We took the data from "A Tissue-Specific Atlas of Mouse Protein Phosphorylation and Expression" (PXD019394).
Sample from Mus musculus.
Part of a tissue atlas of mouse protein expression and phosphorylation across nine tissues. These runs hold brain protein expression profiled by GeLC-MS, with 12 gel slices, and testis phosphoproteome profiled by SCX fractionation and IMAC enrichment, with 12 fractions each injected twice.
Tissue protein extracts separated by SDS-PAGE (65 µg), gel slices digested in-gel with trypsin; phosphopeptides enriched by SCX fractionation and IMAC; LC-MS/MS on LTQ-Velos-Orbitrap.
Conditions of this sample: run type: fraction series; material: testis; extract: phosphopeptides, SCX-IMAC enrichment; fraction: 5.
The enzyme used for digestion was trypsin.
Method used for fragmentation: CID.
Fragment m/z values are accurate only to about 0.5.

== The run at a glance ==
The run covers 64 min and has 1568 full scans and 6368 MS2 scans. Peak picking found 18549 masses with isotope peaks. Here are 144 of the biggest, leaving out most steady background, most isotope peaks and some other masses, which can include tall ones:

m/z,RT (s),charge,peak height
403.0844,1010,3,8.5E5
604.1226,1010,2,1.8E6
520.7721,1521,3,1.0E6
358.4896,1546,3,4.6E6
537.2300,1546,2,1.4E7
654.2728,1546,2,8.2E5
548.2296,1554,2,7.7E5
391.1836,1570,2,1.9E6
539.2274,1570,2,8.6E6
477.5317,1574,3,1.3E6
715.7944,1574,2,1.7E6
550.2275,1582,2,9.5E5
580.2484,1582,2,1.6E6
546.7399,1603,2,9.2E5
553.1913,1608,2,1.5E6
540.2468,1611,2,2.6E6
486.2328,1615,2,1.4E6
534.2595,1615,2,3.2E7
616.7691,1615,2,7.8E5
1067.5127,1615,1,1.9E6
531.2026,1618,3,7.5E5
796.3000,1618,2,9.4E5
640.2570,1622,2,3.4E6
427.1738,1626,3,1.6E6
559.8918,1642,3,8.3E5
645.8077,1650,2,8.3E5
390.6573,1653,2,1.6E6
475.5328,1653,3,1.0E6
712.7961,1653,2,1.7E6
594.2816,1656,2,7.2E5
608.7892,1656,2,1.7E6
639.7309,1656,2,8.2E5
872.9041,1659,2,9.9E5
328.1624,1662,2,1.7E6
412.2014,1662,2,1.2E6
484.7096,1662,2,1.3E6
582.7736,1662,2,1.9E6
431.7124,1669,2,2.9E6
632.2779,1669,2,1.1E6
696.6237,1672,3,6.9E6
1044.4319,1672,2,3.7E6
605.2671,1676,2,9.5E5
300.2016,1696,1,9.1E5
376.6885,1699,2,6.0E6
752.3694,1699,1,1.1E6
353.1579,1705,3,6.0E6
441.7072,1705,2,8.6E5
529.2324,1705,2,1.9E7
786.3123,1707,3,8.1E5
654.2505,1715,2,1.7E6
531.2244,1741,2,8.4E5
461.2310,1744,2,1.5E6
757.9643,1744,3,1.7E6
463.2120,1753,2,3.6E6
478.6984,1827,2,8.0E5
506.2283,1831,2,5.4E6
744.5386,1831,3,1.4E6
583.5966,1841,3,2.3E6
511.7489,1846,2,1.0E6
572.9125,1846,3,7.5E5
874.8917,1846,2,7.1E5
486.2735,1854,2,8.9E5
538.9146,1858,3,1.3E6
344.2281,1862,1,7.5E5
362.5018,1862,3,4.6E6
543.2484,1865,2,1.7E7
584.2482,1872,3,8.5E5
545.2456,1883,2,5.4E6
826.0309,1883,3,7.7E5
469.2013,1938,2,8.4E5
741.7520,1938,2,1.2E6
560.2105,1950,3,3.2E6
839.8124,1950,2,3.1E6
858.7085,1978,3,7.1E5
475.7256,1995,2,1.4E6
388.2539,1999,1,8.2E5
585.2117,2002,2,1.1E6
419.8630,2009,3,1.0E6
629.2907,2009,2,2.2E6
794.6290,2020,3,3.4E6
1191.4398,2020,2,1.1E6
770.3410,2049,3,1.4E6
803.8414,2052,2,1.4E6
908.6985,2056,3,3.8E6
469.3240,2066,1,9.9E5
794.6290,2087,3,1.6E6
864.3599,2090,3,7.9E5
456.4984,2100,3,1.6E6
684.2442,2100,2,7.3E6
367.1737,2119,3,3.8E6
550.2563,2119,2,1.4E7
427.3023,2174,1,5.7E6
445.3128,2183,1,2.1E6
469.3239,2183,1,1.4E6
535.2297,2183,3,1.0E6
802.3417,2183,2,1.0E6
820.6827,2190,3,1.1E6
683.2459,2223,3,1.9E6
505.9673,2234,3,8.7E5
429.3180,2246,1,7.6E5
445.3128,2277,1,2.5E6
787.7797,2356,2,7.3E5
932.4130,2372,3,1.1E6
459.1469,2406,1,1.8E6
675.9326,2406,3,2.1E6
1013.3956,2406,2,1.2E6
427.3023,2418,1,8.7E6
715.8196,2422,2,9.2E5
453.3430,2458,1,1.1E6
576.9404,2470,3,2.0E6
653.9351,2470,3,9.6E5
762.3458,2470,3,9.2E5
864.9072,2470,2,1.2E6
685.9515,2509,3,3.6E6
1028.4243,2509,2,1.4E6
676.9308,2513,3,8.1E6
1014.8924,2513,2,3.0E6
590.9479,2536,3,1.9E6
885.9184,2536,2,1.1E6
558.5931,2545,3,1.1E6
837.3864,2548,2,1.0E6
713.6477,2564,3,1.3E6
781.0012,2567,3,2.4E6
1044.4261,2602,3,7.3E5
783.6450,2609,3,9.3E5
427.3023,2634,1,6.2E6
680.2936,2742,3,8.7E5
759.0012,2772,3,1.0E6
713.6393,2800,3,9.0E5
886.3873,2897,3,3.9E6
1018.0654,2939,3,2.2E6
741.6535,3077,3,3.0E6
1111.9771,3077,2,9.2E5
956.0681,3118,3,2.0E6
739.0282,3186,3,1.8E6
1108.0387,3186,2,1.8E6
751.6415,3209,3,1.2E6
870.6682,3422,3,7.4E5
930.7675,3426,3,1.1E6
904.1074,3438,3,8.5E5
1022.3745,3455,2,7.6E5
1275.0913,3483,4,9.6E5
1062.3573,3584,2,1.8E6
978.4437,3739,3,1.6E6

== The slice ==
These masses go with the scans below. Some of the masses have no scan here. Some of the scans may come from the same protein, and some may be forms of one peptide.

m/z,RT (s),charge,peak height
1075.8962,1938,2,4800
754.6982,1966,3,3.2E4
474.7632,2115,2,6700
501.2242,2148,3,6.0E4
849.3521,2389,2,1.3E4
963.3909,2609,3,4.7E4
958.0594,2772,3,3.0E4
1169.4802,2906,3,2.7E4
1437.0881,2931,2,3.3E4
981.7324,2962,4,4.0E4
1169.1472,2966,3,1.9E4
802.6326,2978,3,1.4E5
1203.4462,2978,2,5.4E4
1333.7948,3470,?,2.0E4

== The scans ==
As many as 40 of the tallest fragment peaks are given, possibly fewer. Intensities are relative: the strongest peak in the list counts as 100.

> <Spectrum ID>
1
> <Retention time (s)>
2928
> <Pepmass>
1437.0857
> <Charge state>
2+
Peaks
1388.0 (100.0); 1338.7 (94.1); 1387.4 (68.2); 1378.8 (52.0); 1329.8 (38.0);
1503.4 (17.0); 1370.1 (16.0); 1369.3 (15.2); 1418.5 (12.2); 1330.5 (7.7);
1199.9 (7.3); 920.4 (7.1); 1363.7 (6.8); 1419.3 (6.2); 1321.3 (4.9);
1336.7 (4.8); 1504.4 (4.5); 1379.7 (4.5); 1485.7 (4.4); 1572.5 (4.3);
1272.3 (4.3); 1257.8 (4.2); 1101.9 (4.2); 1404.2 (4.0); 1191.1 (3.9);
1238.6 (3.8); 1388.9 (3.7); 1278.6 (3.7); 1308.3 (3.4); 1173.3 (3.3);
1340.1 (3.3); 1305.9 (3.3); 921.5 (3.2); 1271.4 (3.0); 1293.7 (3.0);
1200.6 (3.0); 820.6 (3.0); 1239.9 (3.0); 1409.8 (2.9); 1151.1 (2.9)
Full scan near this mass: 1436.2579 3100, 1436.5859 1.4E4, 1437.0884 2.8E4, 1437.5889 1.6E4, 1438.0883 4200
Annotation: 920.4 y8+, 1369.3 y11+ +S[Phospho]S[Phospho]D, 1199.9 y20++, 1503.4 b14+, 1271.4 y11-H3PO4+, 1572.5 b15-H3PO4+, 1388.0 precursor-H3PO4++, 921.5 y8+ 13C, 1504.4 b14+ 13C
Match: LSSSVSLGNNHEYDS[Phospho]S[Phospho]DTDEIIAMK isolated at M+1 [possible, 40%]; alternatively LSSSVSLGNNHEYDSS[Phospho]DT[Phospho]DEIIAMK isolated at M+1 [unlikely, 15%]; alternatively LSSSVS[Phospho]LGNNHEYDSS[Phospho]DTDEIIAMK isolated at M+1 [unlikely, 10%]; alternatively LSSSVS[Phospho]LGNNHEYDS[Phospho]SDTDEIIAMK isolated at M+1 [unlikely, 10%]; alternatively something else [unlikely, 25%]
Source protein: Nucleolar protein 8 (Nol8, Q3UHX0), if the peptide is right

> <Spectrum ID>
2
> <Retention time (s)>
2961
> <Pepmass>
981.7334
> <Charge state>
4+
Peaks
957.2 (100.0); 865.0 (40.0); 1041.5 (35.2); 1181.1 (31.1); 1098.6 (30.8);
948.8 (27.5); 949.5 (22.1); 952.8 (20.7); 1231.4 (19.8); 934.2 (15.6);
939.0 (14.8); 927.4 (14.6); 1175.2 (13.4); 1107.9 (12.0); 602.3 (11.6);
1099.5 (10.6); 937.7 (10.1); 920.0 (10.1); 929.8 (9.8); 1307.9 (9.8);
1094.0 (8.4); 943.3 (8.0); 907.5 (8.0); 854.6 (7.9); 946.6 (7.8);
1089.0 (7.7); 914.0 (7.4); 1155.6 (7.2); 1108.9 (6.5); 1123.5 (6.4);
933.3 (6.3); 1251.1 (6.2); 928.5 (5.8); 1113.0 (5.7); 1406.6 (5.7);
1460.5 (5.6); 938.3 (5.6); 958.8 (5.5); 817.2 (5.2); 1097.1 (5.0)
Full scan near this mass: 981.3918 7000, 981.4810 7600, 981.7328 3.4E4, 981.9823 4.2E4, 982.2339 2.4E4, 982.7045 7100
Annotation: 602.3 y5+, 927.4 y8+ +PEV, 865.0 y15++, 1041.5 y19++, 1155.6 y21++ +LN[Deamidated], 1181.1 y33+++, 1251.1 y35+++ +PL, 1307.9 b26++, 1089.0 b22-H2O++, 957.2 precursor-H3PO4++++, 928.5 y8+ 13C
Match: TAPLPPAGQATTFQMTLN[Deamidated]GKPAPPPQSQS[Phospho]PEVEQLGR isolated at M+1 [likely, 65%]; alternatively TAPLPPAGQATTFQMTLNGKPAPPPQSQS[Phospho]PEVEQLGR isolated at M+2 [unlikely, 15%]; alternatively something else [unlikely, 20%]
Source protein: Nuclear pore complex protein Nup98-Nup96 (Nup98, Q6PFD9), if the peptide is right

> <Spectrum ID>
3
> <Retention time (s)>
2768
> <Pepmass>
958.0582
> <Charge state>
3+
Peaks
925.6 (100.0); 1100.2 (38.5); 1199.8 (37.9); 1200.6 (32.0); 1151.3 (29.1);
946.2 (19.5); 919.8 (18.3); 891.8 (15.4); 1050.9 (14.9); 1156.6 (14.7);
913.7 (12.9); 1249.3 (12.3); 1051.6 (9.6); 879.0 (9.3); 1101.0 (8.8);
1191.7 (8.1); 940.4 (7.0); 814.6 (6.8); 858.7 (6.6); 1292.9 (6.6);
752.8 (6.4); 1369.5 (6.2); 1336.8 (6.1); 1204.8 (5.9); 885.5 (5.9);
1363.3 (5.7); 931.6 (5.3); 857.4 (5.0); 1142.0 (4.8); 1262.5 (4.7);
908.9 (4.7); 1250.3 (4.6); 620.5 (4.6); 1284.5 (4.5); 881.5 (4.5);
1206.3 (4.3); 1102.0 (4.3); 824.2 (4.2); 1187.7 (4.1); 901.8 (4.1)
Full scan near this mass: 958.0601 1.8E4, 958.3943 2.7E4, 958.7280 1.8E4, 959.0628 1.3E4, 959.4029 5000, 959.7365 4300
Annotation: 1369.5 y11+, 824.2 y13++ +YD, 1100.2 y18++, 1156.6 y19++ +L, 1199.8 y20++ +S, 1336.8 y23++ +SSV, 891.8 y23+++, 919.8 b16++, 1262.5 b22++, 1050.9 y18-H3PO4++, 1151.3 y20-H3PO4++, 1249.3 b23-H3PO4++ or y21++, 925.6 precursor-H3PO4+++
Match: LSSSVSLGNNHEYDS[Phospho]S[Phospho]DTDEIIAMK [unlikely, 35%]; alternatively LSSSVSLGNNHEYDSS[Phospho]DT[Phospho]DEIIAMK [unlikely, 25%]; alternatively LSSSVSLGNNHEYDS[Phospho]SDT[Phospho]DEIIAMK [unlikely, 25%]; alternatively LSSSVSLGNNHEY[Phospho]DSS[Phospho]DTDEIIAMK [unlikely, 5%]
Source protein: Nucleolar protein 8 (Nol8, Q3UHX0)

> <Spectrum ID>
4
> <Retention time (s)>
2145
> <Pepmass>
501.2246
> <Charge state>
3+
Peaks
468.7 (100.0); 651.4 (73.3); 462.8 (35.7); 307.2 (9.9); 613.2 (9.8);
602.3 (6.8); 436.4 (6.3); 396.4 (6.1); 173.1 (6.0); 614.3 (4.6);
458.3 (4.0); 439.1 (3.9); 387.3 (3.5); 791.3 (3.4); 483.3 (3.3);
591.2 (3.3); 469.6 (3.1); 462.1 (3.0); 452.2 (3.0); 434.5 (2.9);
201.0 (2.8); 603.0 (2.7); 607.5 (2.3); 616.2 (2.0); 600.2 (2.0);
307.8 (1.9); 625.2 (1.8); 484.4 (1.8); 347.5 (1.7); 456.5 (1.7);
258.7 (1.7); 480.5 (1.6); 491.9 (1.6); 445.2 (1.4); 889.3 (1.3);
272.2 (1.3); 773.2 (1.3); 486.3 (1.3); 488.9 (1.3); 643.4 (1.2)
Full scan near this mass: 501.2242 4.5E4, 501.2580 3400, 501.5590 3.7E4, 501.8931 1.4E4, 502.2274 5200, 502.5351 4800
Annotation: 613.2 y5+, 307.2 y5++, 439.1 y7++ +PS[Phospho], 651.4 y10++ +SRT[Phospho], 201.0 b2+ +SL, 889.3 b7+, 602.3 y10-H3PO4++, 791.3 b7-H3PO4+, 396.4 b7-H3PO4++, 173.1 a2+, 468.7 precursor-H3PO4+++, 614.3 y5+ 13C
Match: SLSRT[Phospho]PS[Phospho]PPPFR [likely, 75%]; alternatively SLS[Phospho]RTPS[Phospho]PPPFR [unlikely, 20%]
Source protein: Arginine/serine-rich coiled-coil protein 2 (Rsrc2, S4R2L4)

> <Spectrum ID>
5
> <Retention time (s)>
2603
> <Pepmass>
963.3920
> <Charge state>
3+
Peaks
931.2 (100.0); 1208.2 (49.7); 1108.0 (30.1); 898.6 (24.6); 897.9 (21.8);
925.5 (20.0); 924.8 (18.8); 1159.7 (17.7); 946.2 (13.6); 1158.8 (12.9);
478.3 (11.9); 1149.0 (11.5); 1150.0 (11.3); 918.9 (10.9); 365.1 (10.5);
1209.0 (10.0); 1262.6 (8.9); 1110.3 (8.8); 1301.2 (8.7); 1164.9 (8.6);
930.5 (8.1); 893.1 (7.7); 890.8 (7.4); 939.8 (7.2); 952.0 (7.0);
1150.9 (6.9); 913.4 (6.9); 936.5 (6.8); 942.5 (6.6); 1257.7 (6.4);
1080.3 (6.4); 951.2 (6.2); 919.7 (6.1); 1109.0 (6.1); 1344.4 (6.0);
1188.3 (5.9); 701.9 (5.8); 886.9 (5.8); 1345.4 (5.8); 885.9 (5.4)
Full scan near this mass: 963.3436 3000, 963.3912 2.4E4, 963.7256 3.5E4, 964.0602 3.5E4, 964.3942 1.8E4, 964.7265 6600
Annotation: 365.1 y3+ +AM[Oxidation]K, 478.3 y4+ +I, 936.5 y8+, 1108.0 y18++, 1164.9 y19++ +L, 1208.2 y20++ +S, 1257.7 y21++ +V, 1301.2 y22++ +S, 1344.4 y23++ +S, 1262.6 b22++, 701.9 y12-H3PO4++, 893.1 y24-H3PO4+++, 942.5 b10-NH3+, 931.2 precursor-H3PO4+++
Match: LSSSVSLGNNHEYDS[Phospho]S[Phospho]DTDEIIAM[Oxidation]K [possible, 45%]; alternatively LSSSVSLGNNHEY[Phospho]DS[Phospho]SDTDEIIAM[Oxidation]K [unlikely, 10%]; alternatively LSSSVSLGNNHEY[Phospho]DSS[Phospho]DTDEIIAM[Oxidation]K [unlikely, 10%]; alternatively LSSSVSLGNNHEYDS[Phospho]SDT[Phospho]DEIIAM[Oxidation]K [unlikely, 10%]; alternatively something else [unlikely, 25%]
Source protein: Nucleolar protein 8 (Nol8, Q3UHX0), if the peptide is right

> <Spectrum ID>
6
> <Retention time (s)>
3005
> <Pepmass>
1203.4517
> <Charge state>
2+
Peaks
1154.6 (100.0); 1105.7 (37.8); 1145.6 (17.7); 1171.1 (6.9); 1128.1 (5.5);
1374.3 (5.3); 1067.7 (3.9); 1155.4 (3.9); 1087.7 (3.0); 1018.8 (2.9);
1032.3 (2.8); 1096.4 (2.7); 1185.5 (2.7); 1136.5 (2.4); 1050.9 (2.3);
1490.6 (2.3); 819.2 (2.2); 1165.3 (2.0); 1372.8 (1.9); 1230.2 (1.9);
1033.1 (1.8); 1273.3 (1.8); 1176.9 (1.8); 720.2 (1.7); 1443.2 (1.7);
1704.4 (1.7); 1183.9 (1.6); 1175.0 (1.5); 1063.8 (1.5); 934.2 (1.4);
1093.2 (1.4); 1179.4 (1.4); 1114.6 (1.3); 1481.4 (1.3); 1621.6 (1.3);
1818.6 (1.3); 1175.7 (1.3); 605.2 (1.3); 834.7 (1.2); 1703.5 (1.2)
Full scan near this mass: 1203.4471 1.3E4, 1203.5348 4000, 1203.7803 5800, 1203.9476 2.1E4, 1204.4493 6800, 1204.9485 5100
Annotation: 1374.3 y11+, 1050.9 y17++, 1032.3 b9+, 1443.2 b12+ +S[Phospho]ED, 1490.6 y13-H3PO4+, 1067.7 y18-H3PO4++, 605.2 b6-H3PO4+, 720.2 b7-H3PO4+, 819.2 b8-H3PO4+, 934.2 b9-H3PO4+, 1230.2 b11-H3PO4+, 1171.1 a10+, 1154.6 precursor-H3PO4++
Match: SSMS[Phospho]DDDVDS[Phospho]EDELKMMIAK [likely, 70%]; alternatively SS[Phospho]MSDDDVDS[Phospho]EDELKMMIAK [unlikely, 10%]; alternatively S[Phospho]SMSDDDVDS[Phospho]EDELKMMIAK [unlikely, 10%]
Source protein: Nucleolar protein 8 (Nol8, Q3UHX0)

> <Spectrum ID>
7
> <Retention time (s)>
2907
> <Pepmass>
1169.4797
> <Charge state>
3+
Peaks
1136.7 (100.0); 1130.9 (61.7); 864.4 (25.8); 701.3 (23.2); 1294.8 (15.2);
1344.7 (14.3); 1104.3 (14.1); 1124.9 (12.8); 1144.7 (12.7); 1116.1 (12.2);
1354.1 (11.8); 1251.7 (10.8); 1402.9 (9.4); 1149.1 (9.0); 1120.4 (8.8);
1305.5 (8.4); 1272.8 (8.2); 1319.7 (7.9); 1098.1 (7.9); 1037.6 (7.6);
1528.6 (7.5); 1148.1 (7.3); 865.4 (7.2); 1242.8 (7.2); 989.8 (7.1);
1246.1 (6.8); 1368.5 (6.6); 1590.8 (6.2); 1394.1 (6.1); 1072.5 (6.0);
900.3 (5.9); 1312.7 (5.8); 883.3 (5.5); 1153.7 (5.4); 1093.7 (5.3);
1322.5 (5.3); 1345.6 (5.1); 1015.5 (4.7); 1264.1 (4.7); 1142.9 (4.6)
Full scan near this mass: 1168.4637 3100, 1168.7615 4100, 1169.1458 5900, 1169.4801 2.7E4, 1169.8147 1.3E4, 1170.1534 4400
Annotation: 701.3 y6+, 864.4 y7+ +Y, 1344.7 y11+, 1528.6 y13+ +LA, 1294.8 y22++, 1368.5 y23++ +F, 1093.7 y28+++, 1130.9 y29+++ +L, 1246.1 y22-H3PO4++, 1319.7 y23-H3PO4++, 1590.8 y28-H3PO4++, 883.3 b16-H3PO4++, 1072.5 b19-H2O++, 1116.1 b20-H3PO4++, 1272.8 b23-H3PO4++, 1354.1 b24-H3PO4++, 1394.1 b24-H2O++, 1402.9 b24++ or b25-H3PO4++, 1136.7 precursor-H3PO4+++, 865.4 y7+ 13C, 1345.6 y11+ 13C
Match: NLNNSNLFS[Phospho]PVNHDSEDLAS[Phospho]PSEYPENGER isolated at M+1 [unlikely, 20%]; alternatively NLNNSNLFSPVNHDS[Phospho]EDLAS[Phospho]PSEYPENGER isolated at M+1 [unlikely, 20%]; alternatively NLNNSNLFS[Phospho]PVNHDSEDLASPS[Phospho]EYPENGER isolated at M+1 [unlikely, 15%]; alternatively NLNNSNLFSPVNHDS[Phospho]EDLASPS[Phospho]EYPENGER isolated at M+1 [unlikely, 15%]; alternatively something else [unlikely, 30%]
Source protein: Nuclear pore complex protein Nup98-Nup96 (Nup98, Q6PFD9), if the peptide is right

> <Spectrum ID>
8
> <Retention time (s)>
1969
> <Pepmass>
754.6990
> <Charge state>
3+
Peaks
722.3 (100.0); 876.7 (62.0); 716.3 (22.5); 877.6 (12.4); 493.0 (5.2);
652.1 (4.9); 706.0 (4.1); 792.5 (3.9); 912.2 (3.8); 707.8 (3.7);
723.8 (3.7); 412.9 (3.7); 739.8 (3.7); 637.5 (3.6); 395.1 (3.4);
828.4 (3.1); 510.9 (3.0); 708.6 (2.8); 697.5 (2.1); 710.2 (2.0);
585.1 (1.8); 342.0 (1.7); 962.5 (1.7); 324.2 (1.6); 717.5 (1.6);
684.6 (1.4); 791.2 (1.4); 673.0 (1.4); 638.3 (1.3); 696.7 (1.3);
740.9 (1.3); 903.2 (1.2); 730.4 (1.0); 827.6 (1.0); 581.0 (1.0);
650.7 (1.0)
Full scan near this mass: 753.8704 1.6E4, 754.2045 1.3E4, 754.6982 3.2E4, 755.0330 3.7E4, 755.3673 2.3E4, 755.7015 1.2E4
Annotation: 637.5 y11++, 792.5 y15++, 876.7 y17++ +PA, 912.2 y18++ +A, 493.0 b4-H2O+, 722.3 precursor-H3PO4+++
Match: [Acetyl]-S[Phospho]ETAPAAPAAPAPVEKT[Phospho]PVKK [probable, 90%]; alternatively [Acetyl]-SET[Phospho]APAAPAAPAPVEKT[Phospho]PVKK [unlikely, 10%]
Source protein: Histone H1.3 (H1-3, P43277)

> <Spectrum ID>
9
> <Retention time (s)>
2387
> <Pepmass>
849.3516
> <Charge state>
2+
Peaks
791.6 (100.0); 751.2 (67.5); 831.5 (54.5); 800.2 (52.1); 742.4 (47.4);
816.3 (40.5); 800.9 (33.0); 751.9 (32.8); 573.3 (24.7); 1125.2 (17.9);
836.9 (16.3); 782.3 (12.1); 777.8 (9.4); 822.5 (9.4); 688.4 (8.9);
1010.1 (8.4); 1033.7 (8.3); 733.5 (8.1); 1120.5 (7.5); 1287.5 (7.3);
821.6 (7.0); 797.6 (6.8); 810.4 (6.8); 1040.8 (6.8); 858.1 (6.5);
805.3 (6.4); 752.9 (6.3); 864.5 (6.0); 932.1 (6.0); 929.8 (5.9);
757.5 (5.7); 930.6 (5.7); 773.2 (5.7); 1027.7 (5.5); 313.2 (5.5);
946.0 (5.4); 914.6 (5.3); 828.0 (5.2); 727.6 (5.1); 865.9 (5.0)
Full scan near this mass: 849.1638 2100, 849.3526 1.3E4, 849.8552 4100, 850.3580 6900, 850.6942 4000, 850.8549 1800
Annotation: 573.3 y7+, 688.4 y8+ +D, 1033.7 y11+ +TML, 1120.5 y12+ +S, 1287.5 y13+ +S[Phospho], 1010.1 b8+, 1125.2 b9+ +D, 914.6 y10-H2O+, 313.2 b3-H3PO4+, 727.6 b15-H3PO4++, 800.2 precursor-H3PO4++
Match: RS[Phospho]SS[Phospho]STMLDGAGALGK [unlikely, 30%]; alternatively RSS[Phospho]S[Phospho]STMLDGAGALGK [unlikely, 15%]; alternatively RS[Phospho]S[Phospho]SSTMLDGAGALGK [unlikely, 10%]; alternatively RS[Phospho]SSS[Phospho]TMLDGAGALGK [unlikely, 10%]; alternatively something else [unlikely, 35%]
Source protein: Membrane-associated phosphatidylinositol transfer protein 2 (Pitpnm2, Q6ZPQ6), if the peptide is right

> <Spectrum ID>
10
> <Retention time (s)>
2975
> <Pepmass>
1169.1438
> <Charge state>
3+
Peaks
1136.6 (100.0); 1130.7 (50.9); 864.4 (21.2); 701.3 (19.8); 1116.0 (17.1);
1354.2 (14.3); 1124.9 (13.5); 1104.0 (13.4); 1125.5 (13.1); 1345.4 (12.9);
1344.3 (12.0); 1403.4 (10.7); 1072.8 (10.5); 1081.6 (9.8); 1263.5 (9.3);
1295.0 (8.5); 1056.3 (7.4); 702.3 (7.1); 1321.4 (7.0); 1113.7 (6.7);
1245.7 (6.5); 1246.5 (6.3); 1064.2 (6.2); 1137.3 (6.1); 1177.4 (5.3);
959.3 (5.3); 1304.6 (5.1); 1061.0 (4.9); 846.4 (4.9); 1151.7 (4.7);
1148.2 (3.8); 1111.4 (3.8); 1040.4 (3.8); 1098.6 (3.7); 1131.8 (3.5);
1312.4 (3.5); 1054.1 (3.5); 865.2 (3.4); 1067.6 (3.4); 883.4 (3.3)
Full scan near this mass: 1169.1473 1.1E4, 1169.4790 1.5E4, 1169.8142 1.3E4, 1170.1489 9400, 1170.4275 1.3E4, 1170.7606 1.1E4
Annotation: 701.3 y6+, 864.4 y7+ +Y, 1177.4 y10+ +PSE, 1344.3 y11+ +S[Phospho], 1295.0 y22++, 1081.6 b19++, 1321.4 b23++, 1403.4 b24++ +Y, 846.4 y7-H2O+, 1263.5 b11-NH3+, 1116.0 b20-H3PO4++, 1354.2 b24-H3PO4++, 1072.8 b19-H2O++ or b19-NH3++, 1136.6 precursor-H3PO4+++, 702.3 y6+ 13C
Match: NLNNSNLFS[Phospho]PVNHDSEDLAS[Phospho]PSEYPENGER [likely, 75%]; alternatively something else [unlikely, 25%]
Source protein: Nuclear pore complex protein Nup98-Nup96 (Nup98, Q6PFD9), if the peptide is right

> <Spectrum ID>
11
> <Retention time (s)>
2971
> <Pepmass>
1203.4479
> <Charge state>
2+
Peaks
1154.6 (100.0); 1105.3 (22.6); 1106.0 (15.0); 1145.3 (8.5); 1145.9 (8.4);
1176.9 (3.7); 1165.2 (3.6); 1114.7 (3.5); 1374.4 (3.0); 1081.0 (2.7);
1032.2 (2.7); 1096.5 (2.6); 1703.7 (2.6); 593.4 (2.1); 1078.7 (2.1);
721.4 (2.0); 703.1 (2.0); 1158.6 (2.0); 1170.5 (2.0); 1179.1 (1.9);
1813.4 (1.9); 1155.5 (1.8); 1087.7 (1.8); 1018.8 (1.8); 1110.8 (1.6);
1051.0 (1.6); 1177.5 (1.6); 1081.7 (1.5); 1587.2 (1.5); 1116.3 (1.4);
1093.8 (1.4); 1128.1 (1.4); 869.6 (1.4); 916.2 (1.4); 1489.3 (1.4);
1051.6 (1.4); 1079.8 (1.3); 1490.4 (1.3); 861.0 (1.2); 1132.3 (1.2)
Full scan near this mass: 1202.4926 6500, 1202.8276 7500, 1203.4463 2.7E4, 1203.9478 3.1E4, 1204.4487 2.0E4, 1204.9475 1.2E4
Annotation: 593.4 y5+, 721.4 y6+ +K, 1078.7 y9+ +DEL, 1374.4 y11+ +S[Phospho]E, 1703.7 y14+ +DVD, 703.1 b6+, 1032.2 b9+ +DVD, 1154.6 precursor-H3PO4++, 1079.8 y9+ 13C
Match: SSMS[Phospho]DDDVDS[Phospho]EDELKMMIAK [probable, 85%]; alternatively SS[Phospho]MSDDDVDS[Phospho]EDELKMMIAK [unlikely, 10%]
Source protein: Nucleolar protein 8 (Nol8, Q3UHX0)

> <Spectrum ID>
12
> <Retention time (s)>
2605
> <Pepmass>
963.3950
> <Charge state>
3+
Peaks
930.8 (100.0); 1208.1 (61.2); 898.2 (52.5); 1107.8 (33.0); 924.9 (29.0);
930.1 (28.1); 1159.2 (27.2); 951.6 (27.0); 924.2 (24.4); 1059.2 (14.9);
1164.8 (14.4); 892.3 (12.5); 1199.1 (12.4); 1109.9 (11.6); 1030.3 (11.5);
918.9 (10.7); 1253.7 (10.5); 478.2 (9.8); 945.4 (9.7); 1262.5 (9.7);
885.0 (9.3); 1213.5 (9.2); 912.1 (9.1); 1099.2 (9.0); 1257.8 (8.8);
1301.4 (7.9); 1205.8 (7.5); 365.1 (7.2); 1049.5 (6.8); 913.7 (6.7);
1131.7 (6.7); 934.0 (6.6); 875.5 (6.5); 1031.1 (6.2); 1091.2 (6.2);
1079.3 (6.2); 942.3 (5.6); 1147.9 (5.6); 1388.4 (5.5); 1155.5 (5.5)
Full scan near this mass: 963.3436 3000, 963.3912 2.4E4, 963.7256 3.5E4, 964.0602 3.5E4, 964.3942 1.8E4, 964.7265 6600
Annotation: 365.1 y3+ +AM[Oxidation]K, 478.2 y4+ +I, 1107.8 y18++, 1164.8 y19++ +L, 1208.1 y20++ +S, 1257.8 y21++ +V, 1301.4 y22++ +S, 1205.8 b21++, 1262.5 b22++ +I, 1030.3 y17-H3PO4++, 1059.2 y18-H3PO4++, 1155.5 y19-H2O++, 1159.2 y20-H3PO4++, 1199.1 y20-H2O++, 1213.5 b22-H3PO4++, 1253.7 b22-H2O++, 930.8 precursor-H3PO4+++
Match: LSSSVSLGNNHEYDS[Phospho]S[Phospho]DTDEIIAM[Oxidation]K [unlikely, 30%]; alternatively LSSSVSLGNNHEYDS[Phospho]SDT[Phospho]DEIIAM[Oxidation]K [unlikely, 20%]; alternatively LSSSVSLGNNHEYDSS[Phospho]DT[Phospho]DEIIAM[Oxidation]K [unlikely, 15%]; alternatively LSSSVSLGNNHEY[Phospho]DSS[Phospho]DTDEIIAM[Oxidation]K [unlikely, 5%]; alternatively something else [unlikely, 30%]
Source protein: Nucleolar protein 8 (Nol8, Q3UHX0), if the peptide is right

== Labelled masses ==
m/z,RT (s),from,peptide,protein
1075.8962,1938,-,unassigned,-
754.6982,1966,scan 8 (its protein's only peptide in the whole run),[Acetyl]-S[Phospho]ETAPAAPAAPAPVEKT[Phospho]PVKK (site uncertain),H1-3 (rests on one peptide)
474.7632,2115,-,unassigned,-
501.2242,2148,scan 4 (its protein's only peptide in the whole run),SLSRT[Phospho]PS[Phospho]PPPFR (site uncertain),Rsrc2 (rests on one peptide)
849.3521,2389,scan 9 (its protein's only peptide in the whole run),RS[Phospho]SS[Phospho]STMLDGAGALGK (only a guess),"Pitpnm2, if the peptide is right (rests on one peptide)"
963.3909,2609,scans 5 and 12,LSSSVSLGNNHEYDS[Phospho]S[Phospho]DTDEIIAM[Oxidation]K (only a guess),"Nol8, if the peptide is right"
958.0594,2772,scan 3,LSSSVSLGNNHEYDS[Phospho]S[Phospho]DTDEIIAMK (site uncertain),Nol8
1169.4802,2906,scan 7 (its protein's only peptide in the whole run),NLNNSNLFS[Phospho]PVNHDSEDLAS[Phospho]PSEYPENGER isolated at M+1 (only a guess),"Nup98, if the peptide is right (rests on one peptide)"
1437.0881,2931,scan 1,LSSSVSLGNNHEYDS[Phospho]S[Phospho]DTDEIIAMK isolated at M+1 (only a guess),"Nol8, if the peptide is right"
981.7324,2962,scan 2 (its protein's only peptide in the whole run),TAPLPPAGQATTFQMTLN[Deamidated]GKPAPPPQSQS[Phospho]PEVEQLGR isolated at M+1 (uncertain),"Nup98, if the peptide is right (rests on one peptide)"
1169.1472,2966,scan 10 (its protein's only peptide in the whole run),NLNNSNLFS[Phospho]PVNHDSEDLAS[Phospho]PSEYPENGER (uncertain),"Nup98, if the peptide is right (rests on one peptide)"
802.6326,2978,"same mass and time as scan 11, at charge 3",SSMS[Phospho]DDDVDS[Phospho]EDELKMMIAK (site uncertain),Nol8
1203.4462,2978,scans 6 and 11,SSMS[Phospho]DDDVDS[Phospho]EDELKMMIAK (site uncertain),Nol8
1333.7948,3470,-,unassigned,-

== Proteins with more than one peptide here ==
- Scans 3, 6 and 11: 2 peptides of Nucleolar protein 8 (Nol8, Q3UHX0). These scans cover residues 297-316 and 350-374 of its 1147 residues. Scans 1, 5 and 12 may belong here too.